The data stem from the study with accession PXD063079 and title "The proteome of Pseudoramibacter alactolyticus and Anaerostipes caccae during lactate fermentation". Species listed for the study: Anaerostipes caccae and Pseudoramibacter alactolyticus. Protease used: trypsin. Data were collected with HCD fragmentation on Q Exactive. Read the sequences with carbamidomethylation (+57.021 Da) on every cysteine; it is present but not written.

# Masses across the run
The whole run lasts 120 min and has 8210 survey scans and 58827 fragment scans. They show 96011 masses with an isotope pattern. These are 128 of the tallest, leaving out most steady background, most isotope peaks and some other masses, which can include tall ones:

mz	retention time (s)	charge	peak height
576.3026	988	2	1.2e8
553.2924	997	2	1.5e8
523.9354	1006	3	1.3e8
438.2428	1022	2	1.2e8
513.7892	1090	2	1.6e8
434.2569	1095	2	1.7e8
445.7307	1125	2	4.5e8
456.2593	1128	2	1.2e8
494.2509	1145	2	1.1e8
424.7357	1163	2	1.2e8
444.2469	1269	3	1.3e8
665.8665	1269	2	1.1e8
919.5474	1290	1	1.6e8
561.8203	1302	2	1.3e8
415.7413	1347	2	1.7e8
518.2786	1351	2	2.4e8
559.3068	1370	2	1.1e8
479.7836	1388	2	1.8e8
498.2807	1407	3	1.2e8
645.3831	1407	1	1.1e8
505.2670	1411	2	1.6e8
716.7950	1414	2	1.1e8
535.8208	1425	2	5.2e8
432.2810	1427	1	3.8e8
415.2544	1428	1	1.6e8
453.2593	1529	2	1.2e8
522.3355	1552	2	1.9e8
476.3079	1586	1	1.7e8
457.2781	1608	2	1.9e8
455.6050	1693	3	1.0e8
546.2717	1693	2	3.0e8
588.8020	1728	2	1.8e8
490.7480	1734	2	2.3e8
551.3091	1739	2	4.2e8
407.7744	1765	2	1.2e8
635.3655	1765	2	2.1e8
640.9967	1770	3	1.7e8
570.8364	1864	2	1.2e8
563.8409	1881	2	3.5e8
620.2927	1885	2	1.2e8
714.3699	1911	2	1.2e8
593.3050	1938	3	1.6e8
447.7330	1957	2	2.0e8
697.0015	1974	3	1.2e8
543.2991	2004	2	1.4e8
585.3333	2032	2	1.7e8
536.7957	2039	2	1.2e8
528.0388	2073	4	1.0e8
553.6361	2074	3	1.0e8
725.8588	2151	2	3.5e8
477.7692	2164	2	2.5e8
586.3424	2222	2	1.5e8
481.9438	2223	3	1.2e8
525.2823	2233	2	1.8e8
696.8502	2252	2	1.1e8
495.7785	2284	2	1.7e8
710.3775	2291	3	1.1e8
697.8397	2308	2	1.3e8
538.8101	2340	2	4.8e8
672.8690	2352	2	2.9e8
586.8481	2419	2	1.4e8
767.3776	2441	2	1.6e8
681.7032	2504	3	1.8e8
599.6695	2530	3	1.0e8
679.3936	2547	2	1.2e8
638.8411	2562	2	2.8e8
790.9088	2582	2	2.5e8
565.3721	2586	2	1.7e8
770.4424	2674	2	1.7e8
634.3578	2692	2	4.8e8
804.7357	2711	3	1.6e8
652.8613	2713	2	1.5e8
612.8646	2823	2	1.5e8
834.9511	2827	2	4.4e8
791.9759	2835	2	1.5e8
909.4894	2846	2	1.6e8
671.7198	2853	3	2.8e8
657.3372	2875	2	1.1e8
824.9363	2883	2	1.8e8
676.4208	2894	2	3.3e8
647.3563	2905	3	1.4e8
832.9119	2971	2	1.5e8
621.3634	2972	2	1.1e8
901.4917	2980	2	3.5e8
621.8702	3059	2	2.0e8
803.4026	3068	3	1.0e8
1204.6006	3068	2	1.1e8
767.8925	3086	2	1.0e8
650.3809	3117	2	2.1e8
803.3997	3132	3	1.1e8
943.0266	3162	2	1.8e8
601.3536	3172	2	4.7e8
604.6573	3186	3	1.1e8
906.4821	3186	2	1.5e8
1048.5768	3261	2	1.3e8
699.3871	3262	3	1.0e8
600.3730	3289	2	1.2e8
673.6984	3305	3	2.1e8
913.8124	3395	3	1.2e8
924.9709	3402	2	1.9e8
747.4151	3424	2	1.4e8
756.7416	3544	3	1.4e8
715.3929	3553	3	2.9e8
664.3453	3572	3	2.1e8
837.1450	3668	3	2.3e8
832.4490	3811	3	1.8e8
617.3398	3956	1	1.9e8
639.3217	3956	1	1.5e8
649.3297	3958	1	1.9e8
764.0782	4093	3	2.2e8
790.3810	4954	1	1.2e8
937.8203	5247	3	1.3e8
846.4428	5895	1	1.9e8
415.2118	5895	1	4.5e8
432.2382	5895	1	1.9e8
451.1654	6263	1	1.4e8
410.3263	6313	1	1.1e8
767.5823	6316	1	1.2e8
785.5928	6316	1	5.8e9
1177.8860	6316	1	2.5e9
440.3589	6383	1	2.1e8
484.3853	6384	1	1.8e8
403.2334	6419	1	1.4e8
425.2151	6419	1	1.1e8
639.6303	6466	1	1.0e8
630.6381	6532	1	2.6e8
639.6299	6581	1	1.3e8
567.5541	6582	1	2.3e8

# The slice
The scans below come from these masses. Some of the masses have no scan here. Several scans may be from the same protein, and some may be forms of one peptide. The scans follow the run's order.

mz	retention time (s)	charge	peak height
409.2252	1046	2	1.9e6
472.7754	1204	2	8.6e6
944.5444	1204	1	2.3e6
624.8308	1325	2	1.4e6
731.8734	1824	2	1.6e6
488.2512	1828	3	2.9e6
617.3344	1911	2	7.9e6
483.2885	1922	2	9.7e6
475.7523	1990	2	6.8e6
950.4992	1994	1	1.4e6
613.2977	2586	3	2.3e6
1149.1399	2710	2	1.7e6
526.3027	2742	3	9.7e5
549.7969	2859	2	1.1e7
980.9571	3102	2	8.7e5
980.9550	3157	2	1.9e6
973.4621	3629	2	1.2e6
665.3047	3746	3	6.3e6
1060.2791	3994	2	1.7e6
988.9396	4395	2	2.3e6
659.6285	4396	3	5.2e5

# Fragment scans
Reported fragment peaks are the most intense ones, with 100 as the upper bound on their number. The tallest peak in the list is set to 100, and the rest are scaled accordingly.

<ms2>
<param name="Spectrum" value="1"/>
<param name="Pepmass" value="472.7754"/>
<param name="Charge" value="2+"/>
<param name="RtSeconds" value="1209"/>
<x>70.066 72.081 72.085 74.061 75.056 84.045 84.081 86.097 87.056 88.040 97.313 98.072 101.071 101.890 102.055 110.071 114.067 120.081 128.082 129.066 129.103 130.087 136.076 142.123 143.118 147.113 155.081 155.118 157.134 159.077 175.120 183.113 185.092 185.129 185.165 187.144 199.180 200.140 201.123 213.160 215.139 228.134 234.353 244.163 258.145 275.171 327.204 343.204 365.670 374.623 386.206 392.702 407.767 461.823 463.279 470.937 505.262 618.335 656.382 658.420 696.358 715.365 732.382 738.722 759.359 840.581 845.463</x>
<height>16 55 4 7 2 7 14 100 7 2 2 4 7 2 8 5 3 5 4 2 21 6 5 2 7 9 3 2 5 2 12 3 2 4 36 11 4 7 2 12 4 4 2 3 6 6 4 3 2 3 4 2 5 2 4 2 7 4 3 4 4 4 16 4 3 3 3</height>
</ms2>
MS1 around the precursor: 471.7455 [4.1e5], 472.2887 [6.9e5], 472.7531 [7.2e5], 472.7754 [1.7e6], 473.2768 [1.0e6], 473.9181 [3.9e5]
Assigned peaks: {"147.113": "y1 +K", "275.171": "y2 +Q", "505.262": "y4 +TE", "618.335": "y5 +L", "732.382": "y6 +N", "845.463": "y7 +L", "213.160": "b2 +VL", "327.204": "b3 +N", "129.103": "y1-H2O", "130.087": "y1-NH3", "258.145": "y2-NH3", "386.206": "y3-H2O", "715.365": "y6-NH3", "185.165": "a2", "187.144": "internal LT-CO", "200.140": "internal LN-CO", "215.139": "internal LT", "228.134": "internal LN", "72.081": "imm(V)", "74.061": "imm(T)", "84.045": "imm(E-H2O)", "84.081": "imm(K-NH3)", "86.097": "imm(L/I)", "87.056": "imm(N)", "101.071": "imm(Q)", "102.055": "imm(E)"}
Candidate: VLNLTEQK (0.99)

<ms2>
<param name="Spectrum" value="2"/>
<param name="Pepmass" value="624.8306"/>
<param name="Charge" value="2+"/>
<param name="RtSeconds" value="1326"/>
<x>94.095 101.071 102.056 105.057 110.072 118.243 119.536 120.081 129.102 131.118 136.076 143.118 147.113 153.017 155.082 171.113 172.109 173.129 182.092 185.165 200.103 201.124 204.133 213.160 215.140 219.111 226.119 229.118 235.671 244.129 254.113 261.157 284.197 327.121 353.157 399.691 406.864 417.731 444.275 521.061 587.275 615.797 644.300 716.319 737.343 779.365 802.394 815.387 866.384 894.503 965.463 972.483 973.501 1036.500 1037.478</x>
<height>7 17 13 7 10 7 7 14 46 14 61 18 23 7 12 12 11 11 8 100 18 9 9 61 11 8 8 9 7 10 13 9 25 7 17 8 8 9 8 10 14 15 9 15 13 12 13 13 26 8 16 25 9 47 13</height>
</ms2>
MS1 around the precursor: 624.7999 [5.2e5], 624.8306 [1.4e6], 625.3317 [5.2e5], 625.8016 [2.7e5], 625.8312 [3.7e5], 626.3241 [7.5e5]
Assigned peaks: {"147.113": "y1 +K", "204.133": "y2 +G", "737.343": "y7", "866.384": "y8 +E", "965.463": "y9 +V", "1036.500": "y10 +A", "213.160": "b2 +IV", "284.197": "b3 +A", "129.102": "y1-H2O", "802.394": "y8-CH4SO", "185.165": "a2", "102.056": "imm(E)"}
Candidate: IVAVEDM[+15.9949]GTLGK (0.99)

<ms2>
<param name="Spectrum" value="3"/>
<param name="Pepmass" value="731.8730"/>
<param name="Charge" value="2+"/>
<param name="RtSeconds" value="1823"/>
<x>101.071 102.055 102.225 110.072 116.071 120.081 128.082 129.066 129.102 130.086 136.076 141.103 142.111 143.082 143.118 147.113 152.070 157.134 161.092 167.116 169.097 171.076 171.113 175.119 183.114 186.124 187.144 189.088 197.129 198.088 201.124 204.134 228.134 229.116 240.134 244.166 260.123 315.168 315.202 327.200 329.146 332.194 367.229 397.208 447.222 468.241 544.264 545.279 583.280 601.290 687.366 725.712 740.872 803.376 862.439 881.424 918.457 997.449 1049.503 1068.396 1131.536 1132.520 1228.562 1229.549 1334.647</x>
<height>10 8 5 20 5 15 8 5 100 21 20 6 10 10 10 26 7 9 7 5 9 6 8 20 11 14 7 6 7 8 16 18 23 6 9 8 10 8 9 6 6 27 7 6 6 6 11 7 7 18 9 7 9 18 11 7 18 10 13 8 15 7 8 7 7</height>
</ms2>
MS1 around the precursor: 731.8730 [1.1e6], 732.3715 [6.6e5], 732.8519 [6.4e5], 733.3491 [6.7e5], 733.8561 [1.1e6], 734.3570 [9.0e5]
Assigned peaks: {"147.113": "y1 +K", "204.134": "y2 +G", "332.194": "y4 +GA", "447.222": "y5 +N[+0.9840]", "544.264": "y6 +P", "601.290": "y7 +G", "918.457": "y10 +GFL", "1049.503": "y11 +M", "1334.647": "y14 +GEV", "186.124": "b2 +KG", "315.168": "b3 +E", "545.279": "b5 +VM", "862.439": "b8 +GFL", "1131.536": "b11 +GPN[+0.9840]", "129.102": "y1-H2O", "130.086": "y1-NH3", "169.097": "b2-NH3", "397.208": "b4-NH3", "102.055": "imm(E)", "120.081": "imm(F)"}
Candidate: KGEVMGFLGPN[+0.9840]GAGK (0.99)

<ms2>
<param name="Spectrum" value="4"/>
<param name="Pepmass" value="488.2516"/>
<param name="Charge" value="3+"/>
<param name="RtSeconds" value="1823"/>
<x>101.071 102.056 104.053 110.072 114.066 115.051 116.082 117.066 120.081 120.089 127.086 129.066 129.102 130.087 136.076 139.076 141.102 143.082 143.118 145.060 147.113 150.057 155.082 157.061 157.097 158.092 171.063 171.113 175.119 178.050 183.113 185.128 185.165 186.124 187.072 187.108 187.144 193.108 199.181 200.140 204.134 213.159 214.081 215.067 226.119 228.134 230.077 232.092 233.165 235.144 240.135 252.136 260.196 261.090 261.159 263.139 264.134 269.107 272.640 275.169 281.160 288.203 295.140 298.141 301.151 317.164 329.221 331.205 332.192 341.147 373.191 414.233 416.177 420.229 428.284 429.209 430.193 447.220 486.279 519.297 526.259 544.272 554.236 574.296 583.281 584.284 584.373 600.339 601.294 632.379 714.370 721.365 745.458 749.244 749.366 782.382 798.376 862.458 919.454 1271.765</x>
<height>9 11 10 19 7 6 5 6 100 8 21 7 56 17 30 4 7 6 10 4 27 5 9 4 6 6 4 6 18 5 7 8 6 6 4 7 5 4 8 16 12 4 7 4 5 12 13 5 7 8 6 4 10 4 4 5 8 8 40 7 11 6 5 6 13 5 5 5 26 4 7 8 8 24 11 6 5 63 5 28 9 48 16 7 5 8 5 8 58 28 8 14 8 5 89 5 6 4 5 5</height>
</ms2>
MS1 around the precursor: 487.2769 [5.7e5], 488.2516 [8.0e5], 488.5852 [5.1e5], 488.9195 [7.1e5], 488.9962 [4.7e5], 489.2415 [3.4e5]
The same neutral mass as scan 3, at another charge and at about the same time. Recurring here: scan 3's b2, y1, y2, y4, y5, y6 and y7.
Assigned peaks: {"147.113": "y1 +K", "204.134": "y2 +G", "275.169": "y3 +A", "332.192": "y4 +G", "447.220": "y5 +N[+0.9840]", "544.272": "y6 +P", "272.640": "y6(2+)", "601.294": "y7 +G", "301.151": "y7(2+)", "186.124": "b2 +KG", "414.233": "b4 +EV", "749.366": "b7 +MGF", "129.102": "y1-H2O", "130.087": "y1-NH3", "187.108": "y2-NH3", "430.193": "y5-NH3", "298.141": "b3-NH3", "264.134": "b5-H2O(2+)", "584.284": "b6-H2O", "721.365": "a7", "101.071": "internal GA-CO", "127.086": "internal GP-CO", "129.066": "internal GA", "143.118": "internal LG-CO", "155.082": "internal GP", "171.113": "internal LG", "187.072": "internal GE", "233.165": "internal FL-CO", "261.159": "internal FL", "341.147": "internal PN[+0.9840]GA", "102.056": "imm(E)", "104.053": "imm(M)", "120.081": "imm(F)"}
Candidate: KGEVMGFLGPN[+0.9840]GAGK (0.99)

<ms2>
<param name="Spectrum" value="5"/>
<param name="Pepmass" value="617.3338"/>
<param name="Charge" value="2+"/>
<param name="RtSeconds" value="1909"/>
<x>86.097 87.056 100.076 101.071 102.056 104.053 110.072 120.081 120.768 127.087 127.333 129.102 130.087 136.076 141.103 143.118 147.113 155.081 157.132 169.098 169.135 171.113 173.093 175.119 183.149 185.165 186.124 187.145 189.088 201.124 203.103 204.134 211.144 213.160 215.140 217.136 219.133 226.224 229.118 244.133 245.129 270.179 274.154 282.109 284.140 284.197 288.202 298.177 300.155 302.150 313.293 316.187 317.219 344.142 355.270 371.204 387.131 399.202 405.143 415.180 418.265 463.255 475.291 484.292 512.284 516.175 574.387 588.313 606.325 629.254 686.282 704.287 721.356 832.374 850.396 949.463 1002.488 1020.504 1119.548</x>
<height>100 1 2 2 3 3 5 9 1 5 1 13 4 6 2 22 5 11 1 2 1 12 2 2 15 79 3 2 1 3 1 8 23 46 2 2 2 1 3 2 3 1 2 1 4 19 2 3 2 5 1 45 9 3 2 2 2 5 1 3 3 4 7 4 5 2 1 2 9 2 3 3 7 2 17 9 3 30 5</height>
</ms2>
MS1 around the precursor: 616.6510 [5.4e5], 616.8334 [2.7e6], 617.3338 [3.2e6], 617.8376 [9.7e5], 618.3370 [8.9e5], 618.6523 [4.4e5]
Assigned peaks: {"147.113": "y1 +K", "204.134": "y2 +G", "317.219": "y3 +L", "418.265": "y4 +T", "475.291": "y5 +G", "606.325": "y6 +M", "721.356": "y7 +D", "850.396": "y8 +E", "949.463": "y9 +V", "1020.504": "y10 +A", "213.160": "b2 +IV", "284.197": "b3 +A", "129.102": "y1-H2O", "130.087": "y1-NH3", "186.124": "y2-H2O", "588.313": "y6-H2O", "1002.488": "y10-H2O", "185.165": "a2", "143.118": "internal VA-CO", "171.113": "internal VA", "187.145": "internal TL-CO", "201.124": "internal VE-CO", "215.140": "internal TL", "229.118": "internal VE", "270.179": "internal VAV", "300.155": "internal AVE", "344.142": "internal VED", "405.143": "internal DMGT", "415.180": "internal AVED", "86.097": "imm(L/I)", "102.056": "imm(E)", "104.053": "imm(M)"}
Candidate: IVAVEDMGTLGK picked at isotope +1 (0.99)

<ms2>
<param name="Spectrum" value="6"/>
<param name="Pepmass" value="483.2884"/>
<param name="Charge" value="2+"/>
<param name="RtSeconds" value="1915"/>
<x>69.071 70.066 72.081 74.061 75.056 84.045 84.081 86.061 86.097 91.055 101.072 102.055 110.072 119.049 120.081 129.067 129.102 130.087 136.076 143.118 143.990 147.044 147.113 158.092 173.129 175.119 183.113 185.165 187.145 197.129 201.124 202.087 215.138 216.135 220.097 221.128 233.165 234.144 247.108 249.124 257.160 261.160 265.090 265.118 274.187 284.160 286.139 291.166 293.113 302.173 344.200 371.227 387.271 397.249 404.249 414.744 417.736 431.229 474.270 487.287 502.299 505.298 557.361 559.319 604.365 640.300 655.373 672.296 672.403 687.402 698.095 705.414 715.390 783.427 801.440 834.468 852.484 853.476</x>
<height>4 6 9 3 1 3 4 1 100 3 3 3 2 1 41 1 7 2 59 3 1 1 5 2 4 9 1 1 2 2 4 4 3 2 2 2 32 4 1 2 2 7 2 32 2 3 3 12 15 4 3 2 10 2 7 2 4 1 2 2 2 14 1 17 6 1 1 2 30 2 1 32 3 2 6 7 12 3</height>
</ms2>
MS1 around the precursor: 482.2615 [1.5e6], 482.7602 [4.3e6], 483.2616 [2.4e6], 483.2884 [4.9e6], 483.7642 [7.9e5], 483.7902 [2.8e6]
Assigned peaks: {"147.113": "y1 +K", "234.144": "y2 +S", "291.166": "y3 +G", "404.249": "y4 +L", "505.298": "y5 +T", "604.365": "y6 +V", "705.414": "y7 +T", "852.484": "y8 +F", "261.160": "b2 +IF", "129.102": "y1-H2O", "130.087": "y1-NH3", "216.135": "y2-H2O", "487.287": "y5-H2O", "687.402": "y7-H2O", "834.468": "y8-H2O", "417.736": "y8-H2O(2+)", "344.200": "b3-H2O", "233.165": "a2", "173.129": "internal TV-CO", "183.113": "internal TV-H2O", "187.145": "internal TL-CO", "197.129": "internal TL-H2O", "201.124": "internal TV", "215.138": "internal TL", "221.128": "internal FT-CO", "249.124": "internal FT", "284.160": "internal TVT-H2O", "302.173": "internal TVT", "371.227": "internal VTLG", "72.081": "imm(V)", "74.061": "imm(T)", "84.081": "imm(K-NH3)", "86.097": "imm(L/I)", "120.081": "imm(F)"}
Candidate: IFTVTLGSK (0.99)
Probable second peptide in the scan: YELGDIVR, charge 2, m/z 482.76; its peaks: y1 175.119, y2 274.187, b2 293.113, y3 387.271, y4 502.299, y5 559.319, y6 672.403

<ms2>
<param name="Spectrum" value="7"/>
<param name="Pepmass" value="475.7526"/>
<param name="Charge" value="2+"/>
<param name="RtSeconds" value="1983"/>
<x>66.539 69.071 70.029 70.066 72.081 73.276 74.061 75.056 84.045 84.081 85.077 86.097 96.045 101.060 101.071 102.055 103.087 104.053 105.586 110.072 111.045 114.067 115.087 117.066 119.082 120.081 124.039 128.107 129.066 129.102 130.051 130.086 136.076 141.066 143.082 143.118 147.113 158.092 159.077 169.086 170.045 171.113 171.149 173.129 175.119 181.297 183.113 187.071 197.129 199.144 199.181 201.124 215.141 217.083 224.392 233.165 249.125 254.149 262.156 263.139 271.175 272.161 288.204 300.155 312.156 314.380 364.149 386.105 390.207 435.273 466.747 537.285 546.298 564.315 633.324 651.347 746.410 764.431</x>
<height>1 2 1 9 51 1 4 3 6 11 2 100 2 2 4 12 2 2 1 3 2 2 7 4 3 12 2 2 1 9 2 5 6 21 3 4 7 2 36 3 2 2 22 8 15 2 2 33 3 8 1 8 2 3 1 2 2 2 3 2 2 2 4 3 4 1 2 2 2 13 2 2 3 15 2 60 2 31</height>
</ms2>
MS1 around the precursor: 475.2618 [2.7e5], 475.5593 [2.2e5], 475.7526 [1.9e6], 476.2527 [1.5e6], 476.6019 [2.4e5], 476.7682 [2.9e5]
Assigned peaks: {"175.119": "y1 +R", "288.204": "y2 +I", "435.273": "y3 +F", "564.315": "y4 +E", "651.347": "y5 +S", "764.431": "y6 +L", "187.071": "b2 +GE", "300.155": "b3 +L", "158.092": "y1-NH3", "271.175": "y2-NH3", "159.077": "a2", "272.161": "a3", "466.747": "prec-H2O(2+)", "173.129": "internal LS-CO", "183.113": "internal LS-H2O", "201.124": "internal LS", "217.083": "internal SE", "364.149": "internal SEF", "84.045": "imm(E-H2O)", "86.097": "imm(L/I)", "102.055": "imm(E)", "120.081": "imm(F)"}
Candidate: GELSEFIR (0.99)

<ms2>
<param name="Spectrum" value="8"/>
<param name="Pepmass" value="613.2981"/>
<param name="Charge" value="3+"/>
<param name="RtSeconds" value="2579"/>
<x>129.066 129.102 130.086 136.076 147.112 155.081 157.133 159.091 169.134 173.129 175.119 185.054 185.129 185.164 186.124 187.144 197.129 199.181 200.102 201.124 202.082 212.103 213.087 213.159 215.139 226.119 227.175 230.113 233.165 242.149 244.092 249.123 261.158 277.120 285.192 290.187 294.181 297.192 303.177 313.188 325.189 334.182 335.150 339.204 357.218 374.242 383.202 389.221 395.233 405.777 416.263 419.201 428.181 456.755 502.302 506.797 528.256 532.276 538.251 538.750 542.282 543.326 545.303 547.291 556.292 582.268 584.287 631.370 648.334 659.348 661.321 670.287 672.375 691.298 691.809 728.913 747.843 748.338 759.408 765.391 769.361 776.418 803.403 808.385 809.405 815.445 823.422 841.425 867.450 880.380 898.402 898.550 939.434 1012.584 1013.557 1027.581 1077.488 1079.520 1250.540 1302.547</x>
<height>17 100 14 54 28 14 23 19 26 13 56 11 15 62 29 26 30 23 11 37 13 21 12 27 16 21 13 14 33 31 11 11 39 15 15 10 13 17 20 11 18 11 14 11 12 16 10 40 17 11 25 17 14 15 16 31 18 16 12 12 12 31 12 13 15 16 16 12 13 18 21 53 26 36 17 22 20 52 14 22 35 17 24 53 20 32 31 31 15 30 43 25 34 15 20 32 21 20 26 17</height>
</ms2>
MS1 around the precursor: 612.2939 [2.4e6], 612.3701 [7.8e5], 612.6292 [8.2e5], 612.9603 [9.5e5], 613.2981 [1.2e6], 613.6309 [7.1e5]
Assigned peaks: {"175.119": "y1 +R", "532.276": "y4 +EVE", "661.321": "y5 +E", "808.385": "y6 +F", "939.434": "y7 +M", "538.750": "y8(2+) +H", "582.268": "y9(2+) +S", "1250.540": "y10 +S", "691.298": "y11(2+) +M", "747.843": "y12(2+) +L", "129.066": "b2 +GA", "230.113": "b3 +T", "212.103": "b3-H2O", "325.189": "b4-H2O", "748.338": "y12(2+) 13C"}
Candidate: GATILMSSHMFEEVER picked at isotope +1 (0.99)

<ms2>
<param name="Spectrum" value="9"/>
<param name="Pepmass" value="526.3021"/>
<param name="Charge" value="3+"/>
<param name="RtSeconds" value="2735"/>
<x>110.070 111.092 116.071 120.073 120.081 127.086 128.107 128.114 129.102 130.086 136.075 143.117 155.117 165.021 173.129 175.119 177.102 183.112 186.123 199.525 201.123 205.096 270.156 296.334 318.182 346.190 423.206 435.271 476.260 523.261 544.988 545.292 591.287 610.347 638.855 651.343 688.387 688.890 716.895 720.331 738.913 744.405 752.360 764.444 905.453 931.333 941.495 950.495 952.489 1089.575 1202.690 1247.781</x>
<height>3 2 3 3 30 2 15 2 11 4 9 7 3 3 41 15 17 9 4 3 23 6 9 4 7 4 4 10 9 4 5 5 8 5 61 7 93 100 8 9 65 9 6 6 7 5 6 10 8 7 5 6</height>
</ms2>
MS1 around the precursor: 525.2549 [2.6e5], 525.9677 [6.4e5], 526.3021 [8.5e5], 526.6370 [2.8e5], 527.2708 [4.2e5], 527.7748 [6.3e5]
Assigned peaks: {"175.119": "y1 +R", "435.271": "y3 +FI", "651.343": "y5 +SE", "950.495": "y8 +GEL", "610.347": "y10(2+) +IR", "638.855": "y11(2+) +G", "688.387": "y12(2+) +V", "738.913": "y13(2+) +T", "201.123": "b2 +VT", "1089.575": "y9-NH3", "545.292": "y9-NH3(2+)", "183.112": "b2-H2O", "173.129": "a2", "120.081": "imm(F)", "688.890": "y12(2+) 13C"}
Candidate: VTVGIRGELSEFIR picked at isotope +1 (0.99)

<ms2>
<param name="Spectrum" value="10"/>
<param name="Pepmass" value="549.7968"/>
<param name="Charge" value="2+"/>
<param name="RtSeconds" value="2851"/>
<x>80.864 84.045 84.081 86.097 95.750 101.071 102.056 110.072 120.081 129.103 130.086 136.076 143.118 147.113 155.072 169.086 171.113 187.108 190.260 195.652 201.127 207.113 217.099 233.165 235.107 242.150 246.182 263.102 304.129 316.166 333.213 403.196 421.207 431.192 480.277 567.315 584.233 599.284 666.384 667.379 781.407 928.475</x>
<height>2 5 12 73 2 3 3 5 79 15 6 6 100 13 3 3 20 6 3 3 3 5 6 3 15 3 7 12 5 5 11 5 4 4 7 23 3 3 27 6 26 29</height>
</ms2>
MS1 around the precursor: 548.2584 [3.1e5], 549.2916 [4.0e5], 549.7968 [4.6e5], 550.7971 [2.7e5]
Assigned peaks: {"147.113": "y1 +K", "246.182": "y2 +V", "333.213": "y3 +S", "480.277": "y4 +F", "567.315": "y5 +S", "666.384": "y6 +V", "781.407": "y7 +D", "928.475": "y8 +F", "171.113": "b2 +GI", "129.103": "y1-H2O", "130.086": "y1-NH3", "143.118": "a2", "187.108": "internal VS", "207.113": "internal SF-CO", "217.099": "internal SF-H2O", "235.107": "internal SF", "263.102": "internal FD", "421.207": "internal VSFS", "84.081": "imm(K-NH3)", "86.097": "imm(L/I)", "120.081": "imm(F)"}
Candidate: GIFDVSFSVK (0.99)

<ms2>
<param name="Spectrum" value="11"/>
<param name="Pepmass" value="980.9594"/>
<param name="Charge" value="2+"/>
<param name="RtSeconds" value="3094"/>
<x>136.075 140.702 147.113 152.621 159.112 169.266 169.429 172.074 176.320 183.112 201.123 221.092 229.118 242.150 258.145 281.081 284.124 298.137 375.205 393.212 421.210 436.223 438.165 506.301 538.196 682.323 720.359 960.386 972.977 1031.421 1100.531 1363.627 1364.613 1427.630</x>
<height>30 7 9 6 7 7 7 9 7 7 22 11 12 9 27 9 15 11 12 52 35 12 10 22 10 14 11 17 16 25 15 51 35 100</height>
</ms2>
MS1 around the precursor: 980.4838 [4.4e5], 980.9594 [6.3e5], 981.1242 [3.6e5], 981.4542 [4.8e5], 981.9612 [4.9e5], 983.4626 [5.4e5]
Assigned peaks: {"147.113": "y1 +K", "436.223": "y4 +MTG", "960.386": "y8", "1031.421": "y9 +A", "1427.630": "y13", "201.123": "b2 +SL", "258.145": "b3 +G", "421.210": "b4 +Y", "1363.627": "y13-CH4SO", "183.112": "b2-H2O", "393.212": "a4", "221.092": "internal GY", "284.124": "internal PGE", "136.075": "imm(Y)"}
Candidate: SLGYLPGEIAFM[+15.9949]DDMTGK (0.85); SLGYLPGEIAFMDDM[+15.9949]TGK (0.05)

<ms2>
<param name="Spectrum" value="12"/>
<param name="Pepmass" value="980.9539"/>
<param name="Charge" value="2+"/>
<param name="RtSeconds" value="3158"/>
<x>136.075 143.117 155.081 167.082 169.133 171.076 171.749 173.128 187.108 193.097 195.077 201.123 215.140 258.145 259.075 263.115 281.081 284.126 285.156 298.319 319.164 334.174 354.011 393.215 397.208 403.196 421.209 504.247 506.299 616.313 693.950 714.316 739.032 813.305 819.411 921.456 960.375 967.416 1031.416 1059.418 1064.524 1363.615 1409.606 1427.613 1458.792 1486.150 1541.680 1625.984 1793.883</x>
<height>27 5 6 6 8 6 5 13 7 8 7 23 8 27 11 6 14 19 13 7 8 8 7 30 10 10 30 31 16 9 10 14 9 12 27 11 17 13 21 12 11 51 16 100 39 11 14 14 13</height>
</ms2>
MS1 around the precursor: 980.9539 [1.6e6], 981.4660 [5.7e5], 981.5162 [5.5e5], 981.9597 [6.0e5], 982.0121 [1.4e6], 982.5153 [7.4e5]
Same precursor as scan 11. A modification may sit on another residue here, which would move the fragments between the two sites. Recurring here: scan 11's b2, b3, b4, y8, y9 and y13.
Assigned peaks: {"813.305": "y7", "960.375": "y8 +F", "1031.416": "y9 +A", "1427.613": "y13", "714.316": "y13(2+)", "201.123": "b2 +SL", "258.145": "b3 +G", "421.209": "b4 +Y", "187.108": "y2-NH3", "967.416": "y9-CH4SO", "1363.615": "y13-CH4SO", "1409.606": "y13-H2O", "403.196": "b4-H2O", "173.128": "a2", "393.215": "a4", "284.126": "internal PGE", "334.174": "internal LGY", "397.208": "internal LPGE", "136.075": "imm(Y)"}
Candidate: SLGYLPGEIAFMDDM[+15.9949]TGK (0.55); SLGYLPGEIAFM[+15.9949]DDMTGK (0.35)

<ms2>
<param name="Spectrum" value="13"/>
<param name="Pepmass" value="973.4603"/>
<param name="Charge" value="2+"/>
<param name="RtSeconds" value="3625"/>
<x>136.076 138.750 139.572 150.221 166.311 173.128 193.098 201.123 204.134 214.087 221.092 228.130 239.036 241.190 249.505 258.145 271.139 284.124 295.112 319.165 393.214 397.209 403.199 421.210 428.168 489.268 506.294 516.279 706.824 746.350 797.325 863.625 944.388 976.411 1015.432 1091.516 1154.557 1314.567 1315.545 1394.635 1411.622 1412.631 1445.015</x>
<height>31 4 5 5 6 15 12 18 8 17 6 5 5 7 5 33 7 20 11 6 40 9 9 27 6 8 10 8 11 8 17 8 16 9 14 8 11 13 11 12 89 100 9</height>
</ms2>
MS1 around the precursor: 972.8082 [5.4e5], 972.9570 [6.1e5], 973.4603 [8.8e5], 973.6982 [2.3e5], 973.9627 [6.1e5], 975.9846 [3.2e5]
Assigned peaks: {"204.134": "y2 +GK", "797.325": "y7", "944.388": "y8 +F", "1015.432": "y9 +A", "1314.567": "y12 +GEI", "1411.622": "y13 +P", "201.123": "b2 +SL", "258.145": "b3 +G", "421.210": "b4 +Y", "403.199": "b4-H2O", "516.279": "b5-H2O", "173.128": "a2", "393.214": "a4", "193.098": "internal GY-CO", "221.092": "internal GY", "284.124": "internal PGE", "397.209": "internal LPGE", "136.076": "imm(Y)", "1412.631": "y13 13C"}
Candidate: SLGYLPGEIAFMDDMTGK picked at isotope +1 (0.99)

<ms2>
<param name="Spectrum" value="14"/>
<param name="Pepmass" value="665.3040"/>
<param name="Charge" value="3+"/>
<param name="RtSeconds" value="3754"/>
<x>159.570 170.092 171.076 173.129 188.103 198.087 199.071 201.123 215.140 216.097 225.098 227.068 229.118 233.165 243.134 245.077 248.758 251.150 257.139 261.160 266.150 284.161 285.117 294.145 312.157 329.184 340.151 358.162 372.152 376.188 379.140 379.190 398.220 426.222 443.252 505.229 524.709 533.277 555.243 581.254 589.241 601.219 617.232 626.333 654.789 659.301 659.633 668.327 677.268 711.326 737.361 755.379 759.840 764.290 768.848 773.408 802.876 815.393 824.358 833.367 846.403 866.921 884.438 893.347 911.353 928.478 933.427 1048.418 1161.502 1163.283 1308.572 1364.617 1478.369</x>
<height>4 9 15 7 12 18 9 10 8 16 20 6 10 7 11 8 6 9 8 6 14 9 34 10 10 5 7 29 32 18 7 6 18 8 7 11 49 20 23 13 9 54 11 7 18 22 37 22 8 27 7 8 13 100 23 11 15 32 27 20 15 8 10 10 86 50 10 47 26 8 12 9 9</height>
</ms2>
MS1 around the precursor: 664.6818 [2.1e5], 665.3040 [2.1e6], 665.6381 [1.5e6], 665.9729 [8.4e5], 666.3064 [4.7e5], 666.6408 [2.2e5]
Assigned peaks: {"285.117": "y2 +HE", "372.152": "y3 +S", "601.219": "y6 +GGD", "764.290": "y7 +Y", "911.353": "y8 +F", "1048.418": "y9 +H", "524.709": "y9(2+)", "1161.502": "y10 +L", "581.254": "y10(2+)", "1308.572": "y11 +F", "654.789": "y11(2+)", "711.326": "y12(2+) +L", "768.848": "y13(2+) +D", "833.367": "y14(2+) +E", "933.427": "y16(2+) +SL", "216.097": "b2 +QS", "329.184": "b3 +L", "893.347": "y8-H2O", "759.840": "y13-H2O(2+)", "824.358": "y14-H2O(2+)", "198.087": "b2-H2O", "199.071": "b2-NH3", "312.157": "b3-NH3", "555.243": "b5-H2O", "668.327": "b6-H2O", "815.393": "b7-H2O", "928.478": "b8-H2O", "533.277": "b9-H2O(2+)", "802.876": "b14-H2O(2+)", "846.403": "b15-H2O(2+)", "188.103": "a2", "659.301": "prec-H2O(3+)", "659.633": "prec-NH3(3+)", "173.129": "internal SL-CO", "201.123": "internal SL", "215.140": "internal LE-CO", "225.098": "internal SH", "227.068": "internal ED-H2O", "229.118": "internal DL", "233.165": "internal LF-CO", "243.134": "internal LE", "245.077": "internal ED", "251.150": "internal LH", "261.160": "internal LF", "340.151": "internal LED-H2O", "358.162": "internal LED", "376.188": "internal DLF", "398.220": "internal FLH", "505.229": "internal EDLF"}
Candidate: QSLEDLFLHFYGGDSHE (0.99)

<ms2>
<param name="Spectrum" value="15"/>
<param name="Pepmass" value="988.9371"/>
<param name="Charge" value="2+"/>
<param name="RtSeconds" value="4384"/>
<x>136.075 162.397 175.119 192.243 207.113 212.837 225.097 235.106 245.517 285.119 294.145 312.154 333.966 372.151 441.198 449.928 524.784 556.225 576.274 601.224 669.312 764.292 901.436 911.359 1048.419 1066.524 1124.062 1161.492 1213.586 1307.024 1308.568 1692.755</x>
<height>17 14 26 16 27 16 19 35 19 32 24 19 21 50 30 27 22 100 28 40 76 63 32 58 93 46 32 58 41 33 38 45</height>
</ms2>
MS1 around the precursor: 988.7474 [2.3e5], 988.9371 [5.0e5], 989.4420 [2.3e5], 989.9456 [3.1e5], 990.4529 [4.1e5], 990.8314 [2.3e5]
Against scan 14, this peptide measures about 17.03 Da lighter. The peaks in common include that scan's y2, y3, y6, y7, y8, y9, y10 and y11. Moved by the same mass: that scan's b3 to 312.154.
Assigned peaks: {"285.119": "y2 +HE", "372.151": "y3 +S", "601.224": "y6 +GGD", "764.292": "y7 +Y", "911.359": "y8 +F", "1048.419": "y9 +H", "1161.492": "y10 +L", "1308.568": "y11 +F", "312.154": "b3 +[-17.0265]-QSL", "441.198": "b4 +E", "556.225": "b5 +D", "669.312": "b6 +L", "1066.524": "b9 +FLH", "1213.586": "b10 +F", "1692.755": "b15", "294.145": "b3-H2O", "225.097": "internal SH", "136.075": "imm(Y)"}
Candidate: [-17.0265]-QSLEDLFLHFYGGDSHE (0.99)

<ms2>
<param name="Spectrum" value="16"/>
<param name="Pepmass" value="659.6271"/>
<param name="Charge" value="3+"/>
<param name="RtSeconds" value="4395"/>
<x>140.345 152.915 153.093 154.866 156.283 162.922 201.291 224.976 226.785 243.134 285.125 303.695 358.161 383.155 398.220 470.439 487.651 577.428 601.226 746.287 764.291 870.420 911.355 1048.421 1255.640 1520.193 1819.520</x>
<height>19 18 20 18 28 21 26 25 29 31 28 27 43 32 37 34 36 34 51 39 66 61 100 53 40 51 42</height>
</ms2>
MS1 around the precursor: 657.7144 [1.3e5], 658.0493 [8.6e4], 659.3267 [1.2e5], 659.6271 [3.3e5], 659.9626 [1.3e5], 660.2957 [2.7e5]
The same neutral mass as scan 15, at another charge and at about the same time. Recurring here: scan 15's y6, y7, y8 and y9.
Assigned peaks: {"601.226": "y6", "764.291": "y7 +Y", "911.355": "y8 +F", "1048.421": "y9 +H", "746.287": "y7-H2O", "358.161": "internal LED", "398.220": "internal FLH"}
Candidate: [-17.0265]-QSLEDLFLHFYGGDSHE (0.90)

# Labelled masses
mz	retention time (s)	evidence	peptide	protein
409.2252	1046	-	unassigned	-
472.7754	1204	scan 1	VLNLTEQK	ABC transporter, ATP-binding protein (B0MJE1)
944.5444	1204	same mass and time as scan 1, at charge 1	VLNLTEQK	ABC transporter, ATP-binding protein (B0MJE1)
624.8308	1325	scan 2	IVAVEDM[+15.9949]GTLGK	ABC transporter, ATP-binding protein (B0MJE1)
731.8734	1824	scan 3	KGEVMGFLGPN[+0.9840]GAGK	ABC transporter, ATP-binding protein (B0MJE1)
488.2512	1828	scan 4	KGEVMGFLGPN[+0.9840]GAGK	ABC transporter, ATP-binding protein (B0MJE1)
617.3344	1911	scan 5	IVAVEDMGTLGK picked at isotope +1	ABC transporter, ATP-binding protein (B0MJE1)
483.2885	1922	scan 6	IFTVTLGSK	ABC transporter, ATP-binding protein (B0MJE1)
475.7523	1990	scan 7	GELSEFIR	ABC transporter, ATP-binding protein (B0MJE1)
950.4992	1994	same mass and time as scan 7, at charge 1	GELSEFIR	ABC transporter, ATP-binding protein (B0MJE1)
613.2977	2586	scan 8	GATILMSSHMFEEVER picked at isotope +1	ABC transporter, ATP-binding protein (B0MJE1)
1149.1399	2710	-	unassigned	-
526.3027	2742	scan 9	VTVGIRGELSEFIR picked at isotope +1	ABC transporter, ATP-binding protein (B0MJE1)
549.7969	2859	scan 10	GIFDVSFSVK	ABC transporter, ATP-binding protein (B0MJE1)
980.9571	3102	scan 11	SLGYLPGEIAFM[+15.9949]DDMTGK (site uncertain)	ABC transporter, ATP-binding protein (B0MJE1)
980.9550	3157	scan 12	SLGYLPGEIAFMDDM[+15.9949]TGK (site uncertain)	ABC transporter, ATP-binding protein (B0MJE1)
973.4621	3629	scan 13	SLGYLPGEIAFMDDMTGK picked at isotope +1	ABC transporter, ATP-binding protein (B0MJE1)
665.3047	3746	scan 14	QSLEDLFLHFYGGDSHE	ABC transporter, ATP-binding protein (B0MJE1)
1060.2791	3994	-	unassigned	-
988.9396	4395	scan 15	[-17.0265]-QSLEDLFLHFYGGDSHE	ABC transporter, ATP-binding protein (B0MJE1)
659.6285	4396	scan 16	[-17.0265]-QSLEDLFLHFYGGDSHE	ABC transporter, ATP-binding protein (B0MJE1)

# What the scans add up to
- Scans 1, 2, 3, 4, 5, 6, 7, 8, 9, 10, 11, 12, 13, 14, 15 and 16: 10 peptides of ABC transporter, ATP-binding protein (ANACAC_03753, B0MJE1, Anaerostipes caccae). These scans cover residues 18-42, 77-94, 179-194, 207-218, 223-231, 252-265 and 272-296 of its 296 residues.